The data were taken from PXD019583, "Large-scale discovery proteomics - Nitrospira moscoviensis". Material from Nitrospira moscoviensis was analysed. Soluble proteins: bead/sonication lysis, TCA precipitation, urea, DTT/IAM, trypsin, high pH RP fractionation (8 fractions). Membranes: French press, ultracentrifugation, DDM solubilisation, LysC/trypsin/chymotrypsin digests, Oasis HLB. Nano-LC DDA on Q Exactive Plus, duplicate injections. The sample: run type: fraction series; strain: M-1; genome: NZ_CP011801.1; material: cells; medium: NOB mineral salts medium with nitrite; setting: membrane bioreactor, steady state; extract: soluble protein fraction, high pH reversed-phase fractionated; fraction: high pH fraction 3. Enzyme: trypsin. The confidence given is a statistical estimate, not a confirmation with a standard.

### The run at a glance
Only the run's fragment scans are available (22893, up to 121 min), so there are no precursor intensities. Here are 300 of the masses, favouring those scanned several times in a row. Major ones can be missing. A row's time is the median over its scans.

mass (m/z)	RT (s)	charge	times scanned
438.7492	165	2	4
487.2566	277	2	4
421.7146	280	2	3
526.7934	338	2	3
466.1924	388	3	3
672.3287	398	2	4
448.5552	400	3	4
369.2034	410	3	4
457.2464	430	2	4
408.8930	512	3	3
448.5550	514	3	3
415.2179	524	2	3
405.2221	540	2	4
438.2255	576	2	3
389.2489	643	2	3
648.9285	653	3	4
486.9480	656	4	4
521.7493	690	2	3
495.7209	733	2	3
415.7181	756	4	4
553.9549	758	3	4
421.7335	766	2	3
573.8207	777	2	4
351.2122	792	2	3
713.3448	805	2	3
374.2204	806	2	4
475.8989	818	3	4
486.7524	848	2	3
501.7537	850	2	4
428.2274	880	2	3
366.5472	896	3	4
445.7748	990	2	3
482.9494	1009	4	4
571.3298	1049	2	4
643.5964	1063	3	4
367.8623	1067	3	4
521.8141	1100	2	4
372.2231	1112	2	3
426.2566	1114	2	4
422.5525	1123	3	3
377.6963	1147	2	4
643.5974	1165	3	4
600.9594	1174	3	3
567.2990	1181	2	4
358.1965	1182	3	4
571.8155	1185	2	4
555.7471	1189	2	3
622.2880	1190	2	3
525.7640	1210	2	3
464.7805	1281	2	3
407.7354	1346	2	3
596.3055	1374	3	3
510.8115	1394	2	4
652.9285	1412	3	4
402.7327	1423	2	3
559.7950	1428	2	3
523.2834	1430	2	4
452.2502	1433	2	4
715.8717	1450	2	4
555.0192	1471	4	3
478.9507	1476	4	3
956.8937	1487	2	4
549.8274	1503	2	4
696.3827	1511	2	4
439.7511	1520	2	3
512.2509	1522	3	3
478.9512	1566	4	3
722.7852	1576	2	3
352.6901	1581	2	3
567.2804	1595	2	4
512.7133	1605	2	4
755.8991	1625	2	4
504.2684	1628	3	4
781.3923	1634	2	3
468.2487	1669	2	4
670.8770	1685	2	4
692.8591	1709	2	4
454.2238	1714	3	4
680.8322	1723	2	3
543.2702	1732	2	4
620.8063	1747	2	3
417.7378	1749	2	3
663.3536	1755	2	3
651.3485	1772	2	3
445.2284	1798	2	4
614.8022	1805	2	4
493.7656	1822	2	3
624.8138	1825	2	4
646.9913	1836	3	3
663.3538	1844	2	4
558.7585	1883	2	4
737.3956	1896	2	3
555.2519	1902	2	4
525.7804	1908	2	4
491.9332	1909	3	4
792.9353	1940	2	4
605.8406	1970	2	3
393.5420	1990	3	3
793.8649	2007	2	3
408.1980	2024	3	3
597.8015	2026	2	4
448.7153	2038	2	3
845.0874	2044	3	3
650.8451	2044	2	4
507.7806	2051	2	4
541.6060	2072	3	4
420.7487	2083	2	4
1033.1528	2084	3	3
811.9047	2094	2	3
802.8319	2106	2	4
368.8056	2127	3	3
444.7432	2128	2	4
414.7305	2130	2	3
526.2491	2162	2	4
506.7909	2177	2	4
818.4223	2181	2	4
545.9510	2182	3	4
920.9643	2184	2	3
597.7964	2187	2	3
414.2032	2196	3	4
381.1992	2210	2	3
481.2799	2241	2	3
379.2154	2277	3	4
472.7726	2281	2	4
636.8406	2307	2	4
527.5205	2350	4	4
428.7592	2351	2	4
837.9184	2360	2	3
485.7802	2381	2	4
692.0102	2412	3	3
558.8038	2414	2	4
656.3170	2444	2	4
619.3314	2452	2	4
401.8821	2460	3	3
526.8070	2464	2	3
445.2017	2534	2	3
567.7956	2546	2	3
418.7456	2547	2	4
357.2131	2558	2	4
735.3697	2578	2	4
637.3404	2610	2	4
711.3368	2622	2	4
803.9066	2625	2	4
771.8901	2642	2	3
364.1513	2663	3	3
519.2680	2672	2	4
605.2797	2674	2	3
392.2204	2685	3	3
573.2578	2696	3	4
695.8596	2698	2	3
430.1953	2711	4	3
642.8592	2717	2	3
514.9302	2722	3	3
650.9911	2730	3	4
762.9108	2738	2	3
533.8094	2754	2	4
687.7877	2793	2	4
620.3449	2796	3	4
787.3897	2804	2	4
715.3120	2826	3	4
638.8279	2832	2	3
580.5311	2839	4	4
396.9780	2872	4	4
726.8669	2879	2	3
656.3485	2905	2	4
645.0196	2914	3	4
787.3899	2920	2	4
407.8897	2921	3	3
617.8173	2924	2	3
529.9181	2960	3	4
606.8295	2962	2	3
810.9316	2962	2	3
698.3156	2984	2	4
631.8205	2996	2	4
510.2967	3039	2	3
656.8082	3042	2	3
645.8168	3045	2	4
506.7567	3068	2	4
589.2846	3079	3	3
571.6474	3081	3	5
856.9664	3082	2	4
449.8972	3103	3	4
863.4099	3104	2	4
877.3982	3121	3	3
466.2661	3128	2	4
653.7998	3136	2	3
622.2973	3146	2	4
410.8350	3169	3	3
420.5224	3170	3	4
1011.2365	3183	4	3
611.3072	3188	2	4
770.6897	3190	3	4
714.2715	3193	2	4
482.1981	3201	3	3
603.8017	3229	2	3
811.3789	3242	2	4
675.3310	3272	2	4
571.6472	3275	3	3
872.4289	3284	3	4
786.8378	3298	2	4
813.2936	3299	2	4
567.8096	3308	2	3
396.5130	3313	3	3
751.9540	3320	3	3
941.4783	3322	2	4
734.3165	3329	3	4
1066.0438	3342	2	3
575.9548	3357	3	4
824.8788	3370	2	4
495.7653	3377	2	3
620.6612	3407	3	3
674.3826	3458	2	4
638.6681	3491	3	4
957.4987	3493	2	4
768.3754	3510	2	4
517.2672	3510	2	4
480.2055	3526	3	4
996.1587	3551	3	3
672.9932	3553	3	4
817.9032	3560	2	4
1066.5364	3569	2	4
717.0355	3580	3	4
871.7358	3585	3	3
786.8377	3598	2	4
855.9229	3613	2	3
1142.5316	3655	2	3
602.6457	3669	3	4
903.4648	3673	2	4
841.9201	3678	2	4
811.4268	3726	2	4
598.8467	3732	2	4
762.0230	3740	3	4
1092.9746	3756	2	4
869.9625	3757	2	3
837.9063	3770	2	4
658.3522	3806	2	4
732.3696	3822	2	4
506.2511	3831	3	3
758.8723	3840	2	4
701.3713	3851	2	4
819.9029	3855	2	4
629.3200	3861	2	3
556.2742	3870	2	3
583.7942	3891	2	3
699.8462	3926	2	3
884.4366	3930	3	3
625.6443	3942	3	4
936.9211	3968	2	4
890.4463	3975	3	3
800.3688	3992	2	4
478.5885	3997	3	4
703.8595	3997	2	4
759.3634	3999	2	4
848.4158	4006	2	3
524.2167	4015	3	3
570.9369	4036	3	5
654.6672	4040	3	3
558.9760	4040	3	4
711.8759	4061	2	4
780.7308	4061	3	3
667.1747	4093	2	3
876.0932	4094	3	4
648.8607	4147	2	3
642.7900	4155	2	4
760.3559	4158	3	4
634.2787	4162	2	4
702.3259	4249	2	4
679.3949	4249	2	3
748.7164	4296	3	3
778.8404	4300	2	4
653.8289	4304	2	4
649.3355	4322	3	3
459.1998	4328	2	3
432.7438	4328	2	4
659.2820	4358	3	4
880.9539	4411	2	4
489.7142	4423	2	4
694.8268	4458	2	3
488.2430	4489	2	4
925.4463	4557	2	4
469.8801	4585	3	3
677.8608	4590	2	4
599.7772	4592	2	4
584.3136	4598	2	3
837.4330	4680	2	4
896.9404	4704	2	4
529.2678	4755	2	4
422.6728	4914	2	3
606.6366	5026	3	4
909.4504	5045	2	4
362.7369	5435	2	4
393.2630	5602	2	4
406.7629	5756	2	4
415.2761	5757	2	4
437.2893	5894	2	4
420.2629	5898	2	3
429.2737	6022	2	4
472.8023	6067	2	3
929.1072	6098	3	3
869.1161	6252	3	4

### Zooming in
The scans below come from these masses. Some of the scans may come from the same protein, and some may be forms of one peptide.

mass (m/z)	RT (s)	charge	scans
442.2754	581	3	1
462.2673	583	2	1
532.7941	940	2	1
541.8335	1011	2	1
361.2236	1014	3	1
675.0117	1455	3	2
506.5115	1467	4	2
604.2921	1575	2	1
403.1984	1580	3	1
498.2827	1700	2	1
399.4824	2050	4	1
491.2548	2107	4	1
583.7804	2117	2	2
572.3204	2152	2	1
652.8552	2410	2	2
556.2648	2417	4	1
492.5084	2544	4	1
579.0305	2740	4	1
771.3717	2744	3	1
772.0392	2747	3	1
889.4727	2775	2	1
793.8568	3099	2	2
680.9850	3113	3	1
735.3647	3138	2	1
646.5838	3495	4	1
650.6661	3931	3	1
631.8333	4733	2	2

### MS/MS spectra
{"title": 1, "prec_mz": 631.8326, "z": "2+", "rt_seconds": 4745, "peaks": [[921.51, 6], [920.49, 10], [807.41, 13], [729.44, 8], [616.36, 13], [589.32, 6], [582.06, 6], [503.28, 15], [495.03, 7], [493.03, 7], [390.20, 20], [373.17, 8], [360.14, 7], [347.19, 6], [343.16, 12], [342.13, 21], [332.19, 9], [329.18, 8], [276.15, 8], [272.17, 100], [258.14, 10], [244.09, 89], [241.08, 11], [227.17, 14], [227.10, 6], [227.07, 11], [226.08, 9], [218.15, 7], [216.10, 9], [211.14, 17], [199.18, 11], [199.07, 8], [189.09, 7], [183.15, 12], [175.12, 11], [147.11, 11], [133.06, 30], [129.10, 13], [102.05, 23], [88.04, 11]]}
Candidates, best first:
* DQVIAFLEEAK (prob. 99%)
Source protein: DUF433 domain-containing protein (NITMOv2_1417, A0A0K2GAD4)
Peaks accounted for: 147.11 y1 | 218.15 y2 | 347.19 y3 | 589.32 y5 | 807.41 y7 | 244.09 b2 | 343.16 b3 | 129.10 y1-H2O | 329.18 y3-H2O | 226.08 b2-H2O | 227.07 b2-NH3 | 88.04 a1 | 216.10 a2 | 332.19 int(IAF) | 102.05 imm. E

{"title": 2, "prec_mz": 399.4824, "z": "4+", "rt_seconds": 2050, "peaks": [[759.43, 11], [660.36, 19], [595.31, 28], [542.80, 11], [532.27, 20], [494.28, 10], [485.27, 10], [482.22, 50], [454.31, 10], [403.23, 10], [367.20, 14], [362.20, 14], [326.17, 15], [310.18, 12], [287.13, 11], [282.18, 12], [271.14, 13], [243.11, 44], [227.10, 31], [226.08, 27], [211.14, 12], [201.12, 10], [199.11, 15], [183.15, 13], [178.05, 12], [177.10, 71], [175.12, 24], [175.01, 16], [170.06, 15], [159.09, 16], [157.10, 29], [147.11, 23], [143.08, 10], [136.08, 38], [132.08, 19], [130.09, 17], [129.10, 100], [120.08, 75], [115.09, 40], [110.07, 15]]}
Candidates, best first:
* TKPLAPEVVKEVER (prob. 99%)
Source protein: Glutathione peroxidase (gpo, A0A0K2GAD2)
Peaks accounted for: 175.12 y1 | 403.23 y3 | 532.27 y4 | 660.36 y5 | 759.43 y6 | 494.28 y8++ | 542.80 y9++ | 362.20 y9+++ | 287.13 y2-NH3 | 485.27 y8-H2O++ | 310.18 b3-NH3

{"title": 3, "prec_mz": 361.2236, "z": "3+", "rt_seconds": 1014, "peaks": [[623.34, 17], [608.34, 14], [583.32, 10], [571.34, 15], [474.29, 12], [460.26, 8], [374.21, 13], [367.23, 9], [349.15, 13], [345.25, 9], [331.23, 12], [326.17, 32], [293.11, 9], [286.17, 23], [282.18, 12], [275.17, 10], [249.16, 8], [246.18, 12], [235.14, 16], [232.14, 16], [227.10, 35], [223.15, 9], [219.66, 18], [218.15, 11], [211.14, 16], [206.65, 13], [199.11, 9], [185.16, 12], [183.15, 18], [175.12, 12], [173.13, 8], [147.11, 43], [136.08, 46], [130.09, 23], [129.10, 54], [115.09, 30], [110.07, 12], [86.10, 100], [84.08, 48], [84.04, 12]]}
Compared with scan 2, the neutral mass is about 513.25 Da lighter. Moved by the same mass, divided by the ion's charge: scan 2's y5 to 147.11 (y1 here), y6 to 246.18 (y2 here), y9++ to 286.17 (y5++ here).
Candidates, best first:
* TKPLAPEVVK (prob. 99%)
Source protein: Glutathione peroxidase (gpo, A0A0K2GAD2)
Peaks accounted for: 147.11 y1 | 246.18 y2 | 345.25 y3 | 173.13 y3++ | 474.29 y4 | 571.34 y5 | 286.17 y5++ | 129.10 y1-H2O | 130.09 y1-NH3 | 282.18 int(PLA) | 326.17 int(PEV) | 84.04 imm. E-H2O | 84.08 imm. K-NH3 | 86.10 imm. L/I

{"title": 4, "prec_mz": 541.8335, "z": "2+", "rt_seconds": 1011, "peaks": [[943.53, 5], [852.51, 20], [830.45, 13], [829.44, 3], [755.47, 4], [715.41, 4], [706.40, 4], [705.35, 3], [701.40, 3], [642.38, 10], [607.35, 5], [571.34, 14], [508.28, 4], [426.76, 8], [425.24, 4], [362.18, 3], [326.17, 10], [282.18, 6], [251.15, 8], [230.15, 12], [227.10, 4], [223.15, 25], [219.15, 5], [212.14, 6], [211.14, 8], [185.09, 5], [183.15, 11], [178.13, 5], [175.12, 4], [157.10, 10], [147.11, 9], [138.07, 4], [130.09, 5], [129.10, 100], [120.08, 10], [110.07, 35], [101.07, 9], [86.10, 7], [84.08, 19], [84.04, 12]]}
Candidates, best first:
* TKPLAPEVVK selected as M+1 (prob. 99%)
Source protein: Glutathione peroxidase (gpo, A0A0K2GAD2)
Peaks accounted for: 147.11 y1 | 571.34 y5 | 642.38 y6 | 755.47 y7 | 852.51 y8 | 426.76 y8++ | 230.15 b2 | 129.10 y1-H2O | 130.09 y1-NH3 | 212.14 b2-H2O | 282.18 int(PLA) | 326.17 int(PEV) | 425.24 int(PEVV) | 508.28 int(PLAPE) | 607.35 int(PLAPEV) | 84.04 imm. E-H2O | 84.08 imm. K-NH3 | 86.10 imm. L/I

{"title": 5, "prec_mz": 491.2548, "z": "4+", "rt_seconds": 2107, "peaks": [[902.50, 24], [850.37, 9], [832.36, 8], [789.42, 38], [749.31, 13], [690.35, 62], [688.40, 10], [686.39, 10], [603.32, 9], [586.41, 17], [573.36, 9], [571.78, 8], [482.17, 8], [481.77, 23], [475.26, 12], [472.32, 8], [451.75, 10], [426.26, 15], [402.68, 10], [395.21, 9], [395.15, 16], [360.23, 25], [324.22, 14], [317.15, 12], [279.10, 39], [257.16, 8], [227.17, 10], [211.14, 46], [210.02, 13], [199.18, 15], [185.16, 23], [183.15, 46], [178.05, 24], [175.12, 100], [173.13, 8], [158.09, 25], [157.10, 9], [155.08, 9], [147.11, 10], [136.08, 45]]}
Candidates, best first:
* LGPHDNDTPLIVSQDGKR (prob. 99%)
Source protein: 6-phosphogluconolactonase (NITMOv2_0099, A0A0K2GJN2)
Peaks accounted for: 175.12 y1 | 360.23 y3 | 475.26 y4 | 603.32 y5 | 690.35 y6 | 789.42 y7 | 395.21 y7++ | 902.50 y8 | 451.75 y8++ | 749.31 b7 | 850.37 b8 | 158.09 y1-NH3 | 832.36 b8-H2O | 155.08 int(GP) | 183.15 int(PL-CO) | 199.18 int(LI-CO) | 211.14 int(PL) | 227.17 int(LI) | 324.22 int(PLI)

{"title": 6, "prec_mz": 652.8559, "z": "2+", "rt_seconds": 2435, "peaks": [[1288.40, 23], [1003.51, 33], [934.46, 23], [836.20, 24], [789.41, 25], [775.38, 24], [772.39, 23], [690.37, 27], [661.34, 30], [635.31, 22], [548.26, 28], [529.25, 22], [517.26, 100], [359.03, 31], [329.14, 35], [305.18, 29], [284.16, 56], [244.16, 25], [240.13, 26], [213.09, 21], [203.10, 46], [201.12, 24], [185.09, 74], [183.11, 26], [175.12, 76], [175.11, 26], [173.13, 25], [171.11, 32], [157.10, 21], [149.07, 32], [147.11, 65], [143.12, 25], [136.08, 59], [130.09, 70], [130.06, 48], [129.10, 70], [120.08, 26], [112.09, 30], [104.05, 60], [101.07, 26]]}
Candidates, best first:
* TTVTLQIADNTK (prob. 90%)
Source protein: Sec translocon accessory complex subunit YajC (yajC, A0A0K2GGF7)
Peaks accounted for: 147.11 y1 | 548.26 y5 | 661.34 y6 | 789.41 y7 | 203.10 b2 | 129.10 y1-H2O | 130.09 y1-NH3 | 772.39 y7-NH3 | 185.09 b2-H2O | 284.16 b3-H2O | 175.11 a2 | 101.07 imm. Q

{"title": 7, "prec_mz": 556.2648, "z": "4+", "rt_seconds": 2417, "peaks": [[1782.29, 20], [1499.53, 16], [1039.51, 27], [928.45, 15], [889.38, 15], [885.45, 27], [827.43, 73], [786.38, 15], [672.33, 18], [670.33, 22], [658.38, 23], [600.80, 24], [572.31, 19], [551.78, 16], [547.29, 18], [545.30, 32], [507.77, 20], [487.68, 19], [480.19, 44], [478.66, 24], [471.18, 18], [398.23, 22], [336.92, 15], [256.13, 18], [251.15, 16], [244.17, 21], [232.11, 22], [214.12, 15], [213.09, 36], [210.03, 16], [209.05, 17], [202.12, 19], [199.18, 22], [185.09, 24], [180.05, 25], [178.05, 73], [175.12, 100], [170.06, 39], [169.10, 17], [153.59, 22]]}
Candidates, best first:
* AAAPDPSWSGDKPDPGTSAAPAR (prob. 90%)
Source protein: Putative 37.6 kDa protein in cld 5'region (NITMOv2_4523, A0A0K2GJV1)
Peaks accounted for: 175.12 y1 | 572.31 y6 | 827.43 y9 | 1039.51 y11 | 670.33 y14++ | 214.12 b3 | 256.13 int(PGT)

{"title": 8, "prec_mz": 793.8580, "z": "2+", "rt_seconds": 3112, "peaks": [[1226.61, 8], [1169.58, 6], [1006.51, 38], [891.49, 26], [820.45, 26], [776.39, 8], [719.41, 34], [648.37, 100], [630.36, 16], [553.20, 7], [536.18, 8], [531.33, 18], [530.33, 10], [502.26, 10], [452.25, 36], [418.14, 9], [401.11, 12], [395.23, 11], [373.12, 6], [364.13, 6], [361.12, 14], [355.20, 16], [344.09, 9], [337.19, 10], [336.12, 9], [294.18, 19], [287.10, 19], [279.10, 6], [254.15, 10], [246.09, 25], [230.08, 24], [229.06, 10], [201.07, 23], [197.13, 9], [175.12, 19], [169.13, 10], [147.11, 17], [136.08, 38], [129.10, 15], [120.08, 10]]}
Candidates, best first:
* MNDGYDATAPVGTFK (prob. 99%)
Source protein: Sulfatase-modifying factor enzyme-like domain-containing protein (NITMOv2_3646, A0A0K2GGF1)
Peaks accounted for: 147.11 y1 | 294.18 y2 | 395.23 y3 | 452.25 y4 | 648.37 y6 | 719.41 y7 | 820.45 y8 | 891.49 y9 | 1006.51 y10 | 1169.58 y11 | 1226.61 y12 | 246.09 b2 | 361.12 b3 | 418.14 b4 | 129.10 y1-H2O | 630.36 y6-H2O | 229.06 b2-NH3 | 344.09 b3-NH3 | 401.11 b4-NH3 | 169.13 int(PV-CO) | 197.13 int(PV) | 230.08 int(ND) | 254.15 int(PVG) | 279.10 int(YD) | 287.10 int(NDG) | 336.12 int(DGY) | 355.20 int(PVGT) | 502.26 int(PVGTF) | 120.08 imm. F | 136.08 imm. Y

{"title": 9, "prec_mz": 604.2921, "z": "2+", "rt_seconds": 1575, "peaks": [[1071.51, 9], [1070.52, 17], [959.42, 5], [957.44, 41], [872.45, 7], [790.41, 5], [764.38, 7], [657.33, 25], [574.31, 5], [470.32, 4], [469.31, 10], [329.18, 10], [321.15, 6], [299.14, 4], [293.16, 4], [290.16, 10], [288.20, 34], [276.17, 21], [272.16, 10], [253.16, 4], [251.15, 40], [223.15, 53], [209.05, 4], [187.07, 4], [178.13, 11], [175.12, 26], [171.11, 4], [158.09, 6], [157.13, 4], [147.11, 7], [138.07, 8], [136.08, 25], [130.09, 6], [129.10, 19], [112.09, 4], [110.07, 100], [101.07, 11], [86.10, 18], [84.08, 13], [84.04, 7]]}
Candidates, best first:
* HLGQDGVYYR (prob. 90%)
Source protein: 6-phosphogluconolactonase (NITMOv2_0099, A0A0K2GJN2)
Peaks accounted for: 175.12 y1 | 657.33 y5 | 957.44 y8 | 1070.52 y9 | 251.15 b2 | 158.09 y1-NH3 | 321.15 y2-NH3 | 290.16 b3-H2O | 223.15 a2 | 171.11 int(LG) | 84.04 imm. Q-NH3 | 86.10 imm. L/I | 101.07 imm. Q | 110.07 imm. H | 112.09 imm. R-NH3 | 136.08 imm. Y

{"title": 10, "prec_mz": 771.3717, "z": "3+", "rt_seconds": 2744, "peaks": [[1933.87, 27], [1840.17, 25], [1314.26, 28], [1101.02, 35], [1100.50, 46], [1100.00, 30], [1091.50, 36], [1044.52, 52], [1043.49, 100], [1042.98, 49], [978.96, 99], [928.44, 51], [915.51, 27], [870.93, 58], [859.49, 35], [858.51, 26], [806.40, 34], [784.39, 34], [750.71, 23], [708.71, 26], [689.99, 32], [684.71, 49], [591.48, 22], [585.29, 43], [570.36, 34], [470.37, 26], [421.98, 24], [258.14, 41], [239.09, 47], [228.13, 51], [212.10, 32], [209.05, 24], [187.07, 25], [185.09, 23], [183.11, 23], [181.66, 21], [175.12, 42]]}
Candidates, best first:
* INQTDENTREEGNILHC(+57.02)LR (prob. 90%)
Source protein: 6-phosphogluconolactonase (NITMOv2_0099, A0A0K2GJN2)
Peaks accounted for: 175.12 y1 | 585.29 y4 | 806.40 y13++ | 870.93 y14++ | 928.44 y15++ | 978.96 y16++ | 1042.98 y17++ | 1100.00 y18++ | 228.13 b2 | 1091.50 y18-NH3++ | 1043.49 y17++ isotope | 1100.50 y18++ isotope

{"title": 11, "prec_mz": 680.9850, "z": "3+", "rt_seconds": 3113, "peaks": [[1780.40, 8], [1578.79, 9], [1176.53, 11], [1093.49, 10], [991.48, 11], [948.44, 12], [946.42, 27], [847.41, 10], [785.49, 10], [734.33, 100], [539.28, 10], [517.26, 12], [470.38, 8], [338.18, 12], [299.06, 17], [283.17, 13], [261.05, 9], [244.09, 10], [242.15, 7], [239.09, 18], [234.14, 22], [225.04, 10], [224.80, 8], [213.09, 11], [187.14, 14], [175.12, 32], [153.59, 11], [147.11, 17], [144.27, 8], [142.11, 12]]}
Candidates, best first:
* LYRGEDPDFTLGGADAESK (prob. 90%)
Source protein: site-specific DNA-methyltransferase (adenine-specific) (NITMOv2_1459, A0A0K2GA90)
Peaks accounted for: 147.11 y1 | 234.14 y2 | 847.41 y9 | 948.44 y10 | 734.33 b6 | 946.42 b8 | 1093.49 b9 | 1176.53 b10-H2O | 213.09 int(DP) | 244.09 int(GAD)

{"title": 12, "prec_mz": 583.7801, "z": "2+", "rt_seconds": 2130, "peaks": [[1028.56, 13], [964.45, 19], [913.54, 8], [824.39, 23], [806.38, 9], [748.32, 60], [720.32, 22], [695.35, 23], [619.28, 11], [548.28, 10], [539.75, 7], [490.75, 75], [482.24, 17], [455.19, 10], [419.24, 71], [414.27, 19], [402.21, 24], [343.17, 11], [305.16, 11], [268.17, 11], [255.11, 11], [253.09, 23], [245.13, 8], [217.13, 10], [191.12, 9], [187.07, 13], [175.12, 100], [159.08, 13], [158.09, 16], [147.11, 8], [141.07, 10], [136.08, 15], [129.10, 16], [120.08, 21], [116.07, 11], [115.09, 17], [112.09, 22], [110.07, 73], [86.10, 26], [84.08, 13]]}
Candidates, best first:
* ADREFEPFR (prob. 99%)
Source protein: Putative pterin-4-alpha-carbinolamine dehydratase (NITMOv2_0037, A0A0K2G692)
Peaks accounted for: 175.12 y1 | 419.24 y3 | 548.28 y4 | 695.35 y5 | 824.39 y6 | 490.75 y7++ | 187.07 b2 | 343.17 b3 | 619.28 b5 | 748.32 b6 | 158.09 y1-NH3 | 305.16 y2-NH3 | 402.21 y3-NH3 | 806.38 y6-H2O | 482.24 y7-NH3++ | 539.75 y8-NH3++ | 455.19 b4-NH3 | 159.08 a2 | 720.32 a6 | 217.13 int(PF-CO) | 245.13 int(PF) | 112.09 imm. R-NH3 | 120.08 imm. F

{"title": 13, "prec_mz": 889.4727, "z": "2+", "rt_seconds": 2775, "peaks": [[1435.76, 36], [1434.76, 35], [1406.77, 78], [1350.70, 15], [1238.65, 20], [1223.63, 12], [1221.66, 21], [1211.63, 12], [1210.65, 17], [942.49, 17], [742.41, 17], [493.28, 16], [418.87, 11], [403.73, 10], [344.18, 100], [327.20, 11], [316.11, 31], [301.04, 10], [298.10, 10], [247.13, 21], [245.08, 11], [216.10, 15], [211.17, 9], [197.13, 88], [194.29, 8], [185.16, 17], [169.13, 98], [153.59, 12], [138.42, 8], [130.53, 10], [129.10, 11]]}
Candidates, best first:
* VLNTEAASRPAGAPVPVE (prob. 90%)
Source protein: Putative Na+/H+ antiporter (NITMOv2_2516, A0A0K2GDK9)
Peaks accounted for: 247.13 y2 | 344.18 y3 | 1221.66 y13 | 1350.70 y14 | 327.20 b3 | 942.49 b9 | 1238.65 b13 | 1434.76 b15 | 185.16 a2 | 1210.65 a13 | 1406.77 a15 | 1435.76 b15 isotope

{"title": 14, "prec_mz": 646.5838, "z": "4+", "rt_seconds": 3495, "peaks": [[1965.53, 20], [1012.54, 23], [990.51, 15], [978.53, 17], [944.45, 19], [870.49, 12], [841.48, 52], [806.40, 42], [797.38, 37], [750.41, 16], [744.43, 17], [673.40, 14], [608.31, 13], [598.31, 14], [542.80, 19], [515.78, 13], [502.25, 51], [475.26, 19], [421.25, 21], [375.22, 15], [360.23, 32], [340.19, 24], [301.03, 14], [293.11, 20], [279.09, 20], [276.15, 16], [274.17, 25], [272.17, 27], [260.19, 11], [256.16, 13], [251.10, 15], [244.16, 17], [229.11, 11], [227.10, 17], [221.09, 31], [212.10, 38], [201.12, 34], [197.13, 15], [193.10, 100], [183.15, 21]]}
Candidates, best first:
* APNKPLEVEIDYEAGNPVAVDGKR selected as M+2 (prob. 90%)
Source protein: Argininosuccinate synthase (argG, A0A0K2G8A9)
Peaks accounted for: 360.23 y3 | 475.26 y4 | 744.43 y7 | 841.48 y8 | 421.25 y8++ | 1012.54 y10 | 750.41 b7 | 978.53 b9 | 598.31 y12-NH3++

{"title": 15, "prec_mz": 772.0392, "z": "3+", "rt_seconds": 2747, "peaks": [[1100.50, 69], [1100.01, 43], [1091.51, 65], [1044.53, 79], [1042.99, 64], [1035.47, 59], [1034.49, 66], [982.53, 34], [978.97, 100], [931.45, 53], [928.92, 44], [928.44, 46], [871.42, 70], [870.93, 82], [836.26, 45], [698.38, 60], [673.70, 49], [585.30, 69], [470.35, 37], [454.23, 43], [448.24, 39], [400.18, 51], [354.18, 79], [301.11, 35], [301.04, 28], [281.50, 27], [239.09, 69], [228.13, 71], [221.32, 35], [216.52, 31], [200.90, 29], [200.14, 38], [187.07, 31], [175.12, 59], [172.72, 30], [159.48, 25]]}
Candidates, best first:
* INQTDENTREEGNILHC(+57.02)LR selected as M+2 (prob. 99%)
Source protein: 6-phosphogluconolactonase (NITMOv2_0099, A0A0K2GJN2)
Peaks accounted for: 175.12 y1 | 448.24 y3 | 585.30 y4 | 698.38 y5 | 982.53 y8 | 870.93 y14++ | 928.44 y15++ | 978.97 y16++ | 1042.99 y17++ | 1100.01 y18++ | 228.13 b2 | 1034.49 y17-NH3++ | 1091.51 y18-NH3++ | 200.14 a2 | 187.07 int(EG) | 301.11 int(EGN) | 1100.50 y18++ isotope

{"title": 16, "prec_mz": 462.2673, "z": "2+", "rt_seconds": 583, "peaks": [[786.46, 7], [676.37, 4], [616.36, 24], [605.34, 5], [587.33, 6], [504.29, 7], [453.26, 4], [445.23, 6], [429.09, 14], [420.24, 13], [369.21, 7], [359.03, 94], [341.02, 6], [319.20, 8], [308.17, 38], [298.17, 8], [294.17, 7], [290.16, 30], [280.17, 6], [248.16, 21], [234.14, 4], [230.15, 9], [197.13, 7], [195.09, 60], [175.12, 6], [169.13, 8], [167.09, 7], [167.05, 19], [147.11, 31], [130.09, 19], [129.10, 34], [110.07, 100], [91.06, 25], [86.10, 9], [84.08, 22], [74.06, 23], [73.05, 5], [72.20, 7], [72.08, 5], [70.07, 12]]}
Candidates, best first:
* HGIPVTATK (prob. 99%)
Source protein: Argininosuccinate synthase (argG, A0A0K2G8A9)
Peaks accounted for: 147.11 y1 | 248.16 y2 | 319.20 y3 | 420.24 y4 | 616.36 y6 | 786.46 y8 | 195.09 b2 | 308.17 b3 | 504.29 b5 | 605.34 b6 | 676.37 b7 | 129.10 y1-H2O | 130.09 y1-NH3 | 230.15 y2-H2O | 290.16 b3-H2O | 587.33 b6-H2O | 294.17 b6-H2O++ | 167.09 a2 | 453.26 prec-H2O++ | 169.13 int(PV-CO) | 197.13 int(PV) | 280.17 int(PVT-H2O) | 298.17 int(PVT) | 369.21 int(PVTA) | 70.07 imm. P | 72.08 imm. V | 74.06 imm. T | 84.08 imm. K-NH3 | 86.10 imm. L/I | 110.07 imm. H

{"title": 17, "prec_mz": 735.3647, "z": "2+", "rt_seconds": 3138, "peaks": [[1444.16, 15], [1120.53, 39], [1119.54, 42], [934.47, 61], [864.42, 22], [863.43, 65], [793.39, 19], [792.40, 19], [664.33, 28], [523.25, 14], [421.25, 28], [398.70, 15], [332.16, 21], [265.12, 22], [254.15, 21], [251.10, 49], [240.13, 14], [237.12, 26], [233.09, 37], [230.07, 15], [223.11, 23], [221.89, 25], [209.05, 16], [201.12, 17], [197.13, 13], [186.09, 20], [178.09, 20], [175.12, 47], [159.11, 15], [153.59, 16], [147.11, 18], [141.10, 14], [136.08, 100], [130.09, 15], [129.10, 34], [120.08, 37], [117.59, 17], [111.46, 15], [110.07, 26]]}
Candidates, best first:
* YSVGQAAQQDVFR selected as M+1 (prob. 99%)
Source protein: Putative chemiosmotic efflux system B protein C (NITMOv2_1929, A0A0K2GBM1)
Peaks accounted for: 175.12 y1 | 421.25 y3 | 792.40 y6 | 863.43 y7 | 934.47 y8 | 1119.54 y10 | 251.10 b2 | 523.25 y9-NH3++ | 233.09 b2-H2O | 332.16 b3-H2O | 223.11 a2 | 186.09 int(GQ) | 120.08 imm. F | 136.08 imm. Y

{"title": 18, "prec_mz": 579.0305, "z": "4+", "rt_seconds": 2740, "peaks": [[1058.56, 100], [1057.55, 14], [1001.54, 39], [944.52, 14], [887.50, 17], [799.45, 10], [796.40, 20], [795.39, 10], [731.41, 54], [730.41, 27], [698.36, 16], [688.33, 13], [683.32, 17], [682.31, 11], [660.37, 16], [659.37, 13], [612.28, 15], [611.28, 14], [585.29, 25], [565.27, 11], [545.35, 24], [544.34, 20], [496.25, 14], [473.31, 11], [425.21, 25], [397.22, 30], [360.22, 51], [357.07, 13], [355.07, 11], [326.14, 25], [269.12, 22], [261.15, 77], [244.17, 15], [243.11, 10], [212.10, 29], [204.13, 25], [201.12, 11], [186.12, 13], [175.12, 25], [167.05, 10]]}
Candidates, best first:
* INQTDENTREEGNILHC(+57.02)LR selected as M+1 (prob. 60%)
Source protein: 6-phosphogluconolactonase (NITMOv2_0099, A0A0K2GJN2), if the peptide is right
Peaks accounted for: 175.12 y1 | 585.29 y4 | 698.36 y5

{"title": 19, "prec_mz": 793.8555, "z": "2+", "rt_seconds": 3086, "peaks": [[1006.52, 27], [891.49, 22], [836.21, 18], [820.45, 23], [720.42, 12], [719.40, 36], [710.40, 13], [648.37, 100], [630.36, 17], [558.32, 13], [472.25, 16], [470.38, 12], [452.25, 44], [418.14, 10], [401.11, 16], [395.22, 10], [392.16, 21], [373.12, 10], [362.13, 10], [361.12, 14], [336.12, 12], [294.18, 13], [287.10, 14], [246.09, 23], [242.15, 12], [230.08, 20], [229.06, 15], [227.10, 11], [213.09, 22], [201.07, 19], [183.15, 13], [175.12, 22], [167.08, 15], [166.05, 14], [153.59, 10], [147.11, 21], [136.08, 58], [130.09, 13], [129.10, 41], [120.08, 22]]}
Same precursor as scan 8 and at about the same time. Shared peaks include scan 8's y2, y3, y4, y6, y7, y8, y9 and y10.
Candidates, best first:
* MNDGYDATAPVGTFK (prob. 99%)
Source protein: Sulfatase-modifying factor enzyme-like domain-containing protein (NITMOv2_3646, A0A0K2GGF1)
Peaks accounted for: 147.11 y1 | 294.18 y2 | 395.22 y3 | 452.25 y4 | 648.37 y6 | 719.40 y7 | 820.45 y8 | 891.49 y9 | 1006.52 y10 | 246.09 b2 | 361.12 b3 | 418.14 b4 | 129.10 y1-H2O | 130.09 y1-NH3 | 630.36 y6-H2O | 229.06 b2-NH3 | 401.11 b4-NH3 | 230.08 int(ND) | 287.10 int(NDG) | 336.12 int(DGY) | 120.08 imm. F | 136.08 imm. Y

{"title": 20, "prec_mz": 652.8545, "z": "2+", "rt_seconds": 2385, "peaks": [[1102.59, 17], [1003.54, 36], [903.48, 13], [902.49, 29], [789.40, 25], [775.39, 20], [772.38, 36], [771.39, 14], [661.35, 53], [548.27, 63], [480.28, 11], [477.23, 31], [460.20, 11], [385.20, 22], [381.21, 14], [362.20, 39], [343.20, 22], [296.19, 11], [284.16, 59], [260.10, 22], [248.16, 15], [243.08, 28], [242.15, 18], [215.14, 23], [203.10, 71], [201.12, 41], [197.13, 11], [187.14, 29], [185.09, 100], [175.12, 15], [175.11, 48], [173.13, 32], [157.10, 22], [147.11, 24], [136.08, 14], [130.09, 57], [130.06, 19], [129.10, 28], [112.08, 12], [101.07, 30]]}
Same precursor as scan 6. Shared peaks include scan 6's b2, y1, y5, y6 and y7.
Candidates, best first:
* TTVTLQIADNTK (prob. 99%)
Source protein: Sec translocon accessory complex subunit YajC (yajC, A0A0K2GGF7)
Peaks accounted for: 147.11 y1 | 248.16 y2 | 362.20 y3 | 477.23 y4 | 548.27 y5 | 661.35 y6 | 789.40 y7 | 902.49 y8 | 1003.54 y9 | 203.10 b2 | 129.10 y1-H2O | 130.09 y1-NH3 | 460.20 y4-NH3 | 771.39 y7-H2O | 772.38 y7-NH3 | 185.09 b2-H2O | 284.16 b3-H2O | 385.20 b4-H2O | 175.11 a2 | 173.13 int(TV-CO) | 187.14 int(TL-CO) | 197.13 int(TL-H2O) | 201.12 int(TV) | 215.14 int(TL) | 242.15 int(LQ) | 343.20 int(TLQ) | 101.07 imm. Q

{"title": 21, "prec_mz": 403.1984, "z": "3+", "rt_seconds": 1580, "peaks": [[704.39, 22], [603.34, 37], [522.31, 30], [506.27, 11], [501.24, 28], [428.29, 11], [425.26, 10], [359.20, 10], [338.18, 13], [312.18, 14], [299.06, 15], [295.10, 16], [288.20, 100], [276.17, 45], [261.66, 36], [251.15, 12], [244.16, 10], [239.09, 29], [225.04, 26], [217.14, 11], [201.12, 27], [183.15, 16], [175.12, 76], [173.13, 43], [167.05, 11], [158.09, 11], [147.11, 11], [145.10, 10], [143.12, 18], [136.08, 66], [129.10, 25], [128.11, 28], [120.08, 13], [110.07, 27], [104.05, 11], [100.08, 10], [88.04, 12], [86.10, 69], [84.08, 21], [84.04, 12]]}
Candidates, best first:
* HLGQDGVYYR (prob. 90%)
Source protein: 6-phosphogluconolactonase (NITMOv2_0099, A0A0K2GJN2)
Peaks accounted for: 175.12 y1 | 338.18 y2 | 501.24 y3 | 251.15 b2 | 158.09 y1-NH3 | 84.04 imm. Q-NH3 | 86.10 imm. L/I | 88.04 imm. D | 110.07 imm. H | 136.08 imm. Y

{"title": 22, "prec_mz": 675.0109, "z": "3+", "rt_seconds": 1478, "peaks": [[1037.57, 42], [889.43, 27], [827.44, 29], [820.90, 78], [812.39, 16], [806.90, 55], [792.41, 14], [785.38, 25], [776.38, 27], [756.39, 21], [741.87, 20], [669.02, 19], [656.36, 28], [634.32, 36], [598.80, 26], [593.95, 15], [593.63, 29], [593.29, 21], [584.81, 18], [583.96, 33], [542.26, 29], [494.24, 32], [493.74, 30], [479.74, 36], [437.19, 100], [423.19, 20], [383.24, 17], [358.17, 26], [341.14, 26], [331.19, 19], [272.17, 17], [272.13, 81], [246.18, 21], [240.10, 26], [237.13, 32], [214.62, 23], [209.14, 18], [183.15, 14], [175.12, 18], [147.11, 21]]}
Candidates, best first:
* RRDDNSELPLASQSAHVK (prob. 99%)
Source protein: Dyp-type peroxidase (NITMOv2_0083, A0A0K2G6G9)
Peaks accounted for: 147.11 y1 | 246.18 y2 | 383.24 y3 | 756.39 y7 | 827.44 y8 | 1037.57 y10 | 214.62 b3++ | 272.13 b4++ | 437.19 b7++ | 493.74 b8++ | 542.26 b9++ | 598.80 b10++ | 634.32 b11++ | 741.87 b13++ | 785.38 b14++ | 820.90 b15++ | 889.43 b16++ | 776.38 b14-H2O++ | 812.39 b15-NH3++ | 669.02 prec-H2O+++ | 209.14 int(HV-CO) | 237.13 int(HV) | 494.24 b8++ isotope

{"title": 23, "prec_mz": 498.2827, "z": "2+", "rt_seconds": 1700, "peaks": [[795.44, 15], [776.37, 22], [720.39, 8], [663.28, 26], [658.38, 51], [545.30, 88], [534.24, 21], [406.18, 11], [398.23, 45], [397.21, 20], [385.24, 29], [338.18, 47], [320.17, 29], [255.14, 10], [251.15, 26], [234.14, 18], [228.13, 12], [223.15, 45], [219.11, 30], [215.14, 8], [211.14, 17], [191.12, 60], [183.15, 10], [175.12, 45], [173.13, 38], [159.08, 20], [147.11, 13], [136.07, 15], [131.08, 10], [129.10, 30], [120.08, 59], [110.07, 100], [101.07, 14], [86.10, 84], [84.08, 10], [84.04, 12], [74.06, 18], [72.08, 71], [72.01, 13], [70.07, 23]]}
Candidates, best first:
* KSKNSLYR (prob. 50%)
* TGVQVIYSK selected as M+1 (prob. 15%)
The evidence is split between these peptides.
Source protein: Argininosuccinate synthase (argG, A0A0K2G8A9), if the peptide is right
Peaks accounted for under the best match: 175.12 y1 | 338.18 y2 | 545.30 b5 | 658.38 b6 | 320.17 y2-H2O | 84.08 imm. K-NH3 | 86.10 imm. L/I | 136.07 imm. Y
Probable co-eluting peptide: AFLEQAC(+57.02)R [z=2] - 219.11 b2 | 406.18 y3 | 534.24 y4 | 663.28 y5 | 776.37 y6

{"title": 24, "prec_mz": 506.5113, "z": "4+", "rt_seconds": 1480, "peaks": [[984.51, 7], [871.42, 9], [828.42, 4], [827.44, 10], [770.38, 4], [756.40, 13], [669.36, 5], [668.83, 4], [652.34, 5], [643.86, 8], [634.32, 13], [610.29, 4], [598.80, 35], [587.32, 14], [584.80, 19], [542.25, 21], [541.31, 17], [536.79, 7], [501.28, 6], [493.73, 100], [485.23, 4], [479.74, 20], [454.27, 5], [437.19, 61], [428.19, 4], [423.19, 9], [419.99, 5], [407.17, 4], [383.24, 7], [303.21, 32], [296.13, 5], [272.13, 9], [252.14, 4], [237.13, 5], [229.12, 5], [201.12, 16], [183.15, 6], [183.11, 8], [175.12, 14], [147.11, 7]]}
Same neutral mass as scan 22, at another charge and at about the same time. Recurring here: scan 22's b8++, b9++, b10++, b11++, y1, y3, y7 and y8.
Candidates, best first:
* RRDDNSELPLASQSAHVK (prob. 99%)
Source protein: Dyp-type peroxidase (NITMOv2_0083, A0A0K2G6G9)
Peaks accounted for: 147.11 y1 | 383.24 y3 | 454.27 y4 | 541.31 y5 | 669.36 y6 | 756.40 y7 | 827.44 y8 | 272.13 b4++ | 437.19 b7++ | 493.73 b8++ | 542.25 b9++ | 598.80 b10++ | 634.32 b11++ | 652.34 y6-NH3 | 428.19 b7-H2O++ | 485.23 b8-NH3++ | 668.83 b12-H2O++ | 237.13 int(HV) | 296.13 int(SAH)

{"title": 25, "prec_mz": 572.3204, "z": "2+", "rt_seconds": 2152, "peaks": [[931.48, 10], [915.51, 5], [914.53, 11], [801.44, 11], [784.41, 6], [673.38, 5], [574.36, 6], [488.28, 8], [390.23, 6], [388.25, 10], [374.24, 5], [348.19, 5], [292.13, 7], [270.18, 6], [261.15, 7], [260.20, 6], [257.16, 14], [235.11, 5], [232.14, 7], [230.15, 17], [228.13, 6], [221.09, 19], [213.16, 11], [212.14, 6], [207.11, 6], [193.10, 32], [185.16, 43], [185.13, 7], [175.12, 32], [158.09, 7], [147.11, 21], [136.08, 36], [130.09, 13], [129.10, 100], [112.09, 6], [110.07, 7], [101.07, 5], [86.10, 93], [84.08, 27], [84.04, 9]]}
Candidates, best first:
* IVTNDLNLNK (prob. 99%)
Source protein: TRAM domain-containing protein (NITMOv2_3471, A0A0K2GFY0)
Peaks accounted for: 147.11 y1 | 261.15 y2 | 374.24 y3 | 488.28 y4 | 931.48 y8 | 213.16 b2 | 129.10 y1-H2O | 130.09 y1-NH3 | 185.16 a2 | 84.08 imm. K-NH3 | 86.10 imm. L/I
Probable co-eluting peptide: TKIQDAVGALK [z=2] - 230.15 b2 | 260.20 y2 | 388.25 y4 | 673.38 y7 | 801.44 y8 | 914.53 y9

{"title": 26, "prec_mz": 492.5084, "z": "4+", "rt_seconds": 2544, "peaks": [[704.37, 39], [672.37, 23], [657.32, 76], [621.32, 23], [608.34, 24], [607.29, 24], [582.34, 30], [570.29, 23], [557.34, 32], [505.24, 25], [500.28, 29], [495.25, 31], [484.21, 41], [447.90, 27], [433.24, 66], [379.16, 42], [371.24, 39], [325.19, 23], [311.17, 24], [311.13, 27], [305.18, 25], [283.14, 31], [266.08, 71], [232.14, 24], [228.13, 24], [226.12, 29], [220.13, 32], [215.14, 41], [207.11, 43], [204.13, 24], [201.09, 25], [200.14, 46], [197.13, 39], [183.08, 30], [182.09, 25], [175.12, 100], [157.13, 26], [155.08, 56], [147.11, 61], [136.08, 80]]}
Candidates, best first:
* QAEIALKEGAEAVSHGATGK (prob. 90%)
Source protein: Argininosuccinate synthase (argG, A0A0K2G8A9)
Peaks accounted for: 147.11 y1 | 204.13 y2 | 305.18 y3 | 433.24 y5 | 570.29 y6 | 657.32 y7 | 607.29 y13++ | 447.90 y14+++ | 182.09 b2-H2O | 183.08 b2-NH3 | 311.13 b3-H2O | 495.25 b5-H2O | 608.34 b6-H2O

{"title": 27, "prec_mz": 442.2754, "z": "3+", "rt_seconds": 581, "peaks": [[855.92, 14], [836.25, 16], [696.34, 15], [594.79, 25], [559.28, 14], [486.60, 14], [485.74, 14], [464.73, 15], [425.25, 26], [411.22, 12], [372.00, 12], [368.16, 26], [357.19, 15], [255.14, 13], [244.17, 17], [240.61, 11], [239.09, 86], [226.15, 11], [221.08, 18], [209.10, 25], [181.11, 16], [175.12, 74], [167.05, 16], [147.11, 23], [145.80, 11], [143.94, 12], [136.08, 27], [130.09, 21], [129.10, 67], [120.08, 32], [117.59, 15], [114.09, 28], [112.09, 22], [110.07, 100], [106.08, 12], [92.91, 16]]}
Candidates, best first: no peptide assigned

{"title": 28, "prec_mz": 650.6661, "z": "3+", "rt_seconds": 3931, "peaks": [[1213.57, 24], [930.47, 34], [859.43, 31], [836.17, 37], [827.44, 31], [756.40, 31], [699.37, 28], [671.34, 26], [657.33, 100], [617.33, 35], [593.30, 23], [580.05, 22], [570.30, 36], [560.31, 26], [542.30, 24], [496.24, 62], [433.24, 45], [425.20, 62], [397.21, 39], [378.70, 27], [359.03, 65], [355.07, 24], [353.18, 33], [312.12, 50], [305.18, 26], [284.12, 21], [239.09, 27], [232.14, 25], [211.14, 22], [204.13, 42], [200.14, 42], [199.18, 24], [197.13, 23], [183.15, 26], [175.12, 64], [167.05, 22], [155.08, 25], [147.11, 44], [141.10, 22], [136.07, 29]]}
Against scan 26, the neutral mass is about 17.03 Da lighter. The peaks in common include that scan's y1, y2, y3, y5, y6 and y7.
Candidates, best first:
* (-17.03)-QAEIALKEGAEAVSHGATGK (prob. 99%)
Source protein: Argininosuccinate synthase (argG, A0A0K2G8A9)
Peaks accounted for: 147.11 y1 | 204.13 y2 | 305.18 y3 | 433.24 y5 | 570.30 y6 | 657.33 y7 | 756.40 y8 | 378.70 y8++ | 827.44 y9 | 1213.57 y13 | 671.34 y14++ | 312.12 b3 | 425.20 b4 | 496.24 b5 | 155.08 a2 | 284.12 a3 | 397.21 a4

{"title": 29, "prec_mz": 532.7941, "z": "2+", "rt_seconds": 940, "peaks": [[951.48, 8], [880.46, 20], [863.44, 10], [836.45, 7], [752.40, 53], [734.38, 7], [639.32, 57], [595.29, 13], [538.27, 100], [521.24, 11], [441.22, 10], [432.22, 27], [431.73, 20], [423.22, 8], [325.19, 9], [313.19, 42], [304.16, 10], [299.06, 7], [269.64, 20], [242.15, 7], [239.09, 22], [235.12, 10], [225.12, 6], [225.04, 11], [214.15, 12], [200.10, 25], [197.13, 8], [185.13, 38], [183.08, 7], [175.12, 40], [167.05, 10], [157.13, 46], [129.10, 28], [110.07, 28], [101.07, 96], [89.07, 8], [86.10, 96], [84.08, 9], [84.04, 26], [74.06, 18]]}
Candidates, best first:
* LAQLTPHER (prob. 99%)
Source protein: Putative 37.6 kDa protein in cld 5'region (NITMOv2_4523, A0A0K2GJV1)
Peaks accounted for: 175.12 y1 | 304.16 y2 | 441.22 y3 | 538.27 y4 | 269.64 y4++ | 639.32 y5 | 752.40 y6 | 880.46 y7 | 185.13 b2 | 313.19 b3 | 521.24 y4-NH3 | 863.44 y7-NH3 | 431.73 y7-H2O++ | 432.22 y7-NH3++ | 157.13 a2 | 200.10 int(AQ) | 214.15 int(QL-CO) | 235.12 int(PH) | 242.15 int(QL) | 74.06 imm. T | 84.04 imm. E-H2O | 86.10 imm. L/I | 101.07 imm. Q | 110.07 imm. H

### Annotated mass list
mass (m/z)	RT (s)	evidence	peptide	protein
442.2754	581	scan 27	not assigned	-
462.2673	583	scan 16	HGIPVTATK	argG
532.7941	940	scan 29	LAQLTPHER	Putative 37.6 kDa protein in cld 5'region (A0A0K2GJV1)
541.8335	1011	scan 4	TKPLAPEVVK selected as M+1	gpo
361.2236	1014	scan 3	TKPLAPEVVK	gpo
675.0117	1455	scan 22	RRDDNSELPLASQSAHVK	Dyp-type peroxidase (A0A0K2G6G9)
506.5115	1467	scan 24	RRDDNSELPLASQSAHVK	Dyp-type peroxidase (A0A0K2G6G9)
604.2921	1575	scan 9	HLGQDGVYYR	6-phosphogluconolactonase (A0A0K2GJN2)
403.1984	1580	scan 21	HLGQDGVYYR	6-phosphogluconolactonase (A0A0K2GJN2)
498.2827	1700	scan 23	KSKNSLYR (uncertain)	argG, if the peptide is right
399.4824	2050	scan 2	TKPLAPEVVKEVER	gpo
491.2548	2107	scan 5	LGPHDNDTPLIVSQDGKR	6-phosphogluconolactonase (A0A0K2GJN2)
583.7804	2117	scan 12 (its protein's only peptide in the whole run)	ADREFEPFR	Putative pterin-4-alpha-carbinolamine dehydratase (A0A0K2G692) (rests on one peptide)
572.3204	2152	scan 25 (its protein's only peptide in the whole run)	IVTNDLNLNK	TRAM domain-containing protein (A0A0K2GFY0) (rests on one peptide)
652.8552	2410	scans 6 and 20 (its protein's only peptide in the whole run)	TTVTLQIADNTK	yajC (rests on one peptide)
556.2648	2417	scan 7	AAAPDPSWSGDKPDPGTSAAPAR	Putative 37.6 kDa protein in cld 5'region (A0A0K2GJV1)
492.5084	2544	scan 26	QAEIALKEGAEAVSHGATGK	argG
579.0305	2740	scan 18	INQTDENTREEGNILHC(+57.02)LR selected as M+1 (uncertain)	6-phosphogluconolactonase (A0A0K2GJN2), if the peptide is right
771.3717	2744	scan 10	INQTDENTREEGNILHC(+57.02)LR	6-phosphogluconolactonase (A0A0K2GJN2)
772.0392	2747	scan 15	INQTDENTREEGNILHC(+57.02)LR selected as M+2	6-phosphogluconolactonase (A0A0K2GJN2)
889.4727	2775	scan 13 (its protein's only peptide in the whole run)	VLNTEAASRPAGAPVPVE	Putative Na+/H+ antiporter (A0A0K2GDK9) (rests on one peptide)
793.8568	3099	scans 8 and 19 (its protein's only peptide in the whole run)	MNDGYDATAPVGTFK	Sulfatase-modifying factor enzyme-like domain-containing protein (A0A0K2GGF1) (rests on one peptide)
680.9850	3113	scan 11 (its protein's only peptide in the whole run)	LYRGEDPDFTLGGADAESK	site-specific DNA-methyltransferase (adenine-specific) (A0A0K2GA90) (rests on one peptide)
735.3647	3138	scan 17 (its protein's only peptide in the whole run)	YSVGQAAQQDVFR selected as M+1	Putative chemiosmotic efflux system B protein C (A0A0K2GBM1) (rests on one peptide)
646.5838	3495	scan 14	APNKPLEVEIDYEAGNPVAVDGKR selected as M+2	argG
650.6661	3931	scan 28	(-17.03)-QAEIALKEGAEAVSHGATGK	argG
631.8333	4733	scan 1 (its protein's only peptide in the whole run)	DQVIAFLEEAK	DUF433 domain-containing protein (A0A0K2GAD4) (rests on one peptide)

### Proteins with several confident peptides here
- Scans 2, 3 and 4: 2 peptides of Glutathione peroxidase (gpo, A0A0K2GAD2). These scans cover residues 178-191 of its 196 residues.
- Scans 5, 9, 10, 15 and 21: 3 peptides of 6-phosphogluconolactonase (NITMOv2_0099, A0A0K2GJN2). These scans cover residues 56-73, 386-404 and 418-427 of its 439 residues. Scan 18 may belong here too.
- Scans 7 and 29: 2 peptides of Putative 37.6 kDa protein in cld 5'region (NITMOv2_4523, A0A0K2GJV1). These scans cover residues 51-59 and 240-262 of its 340 residues.
- Scans 14, 16, 26 and 28: 3 peptides of Argininosuccinate synthase (argG, A0A0K2G8A9). These scans cover residues 105-124, 166-174 and 215-238 of its 404 residues. Scan 23 may belong here too.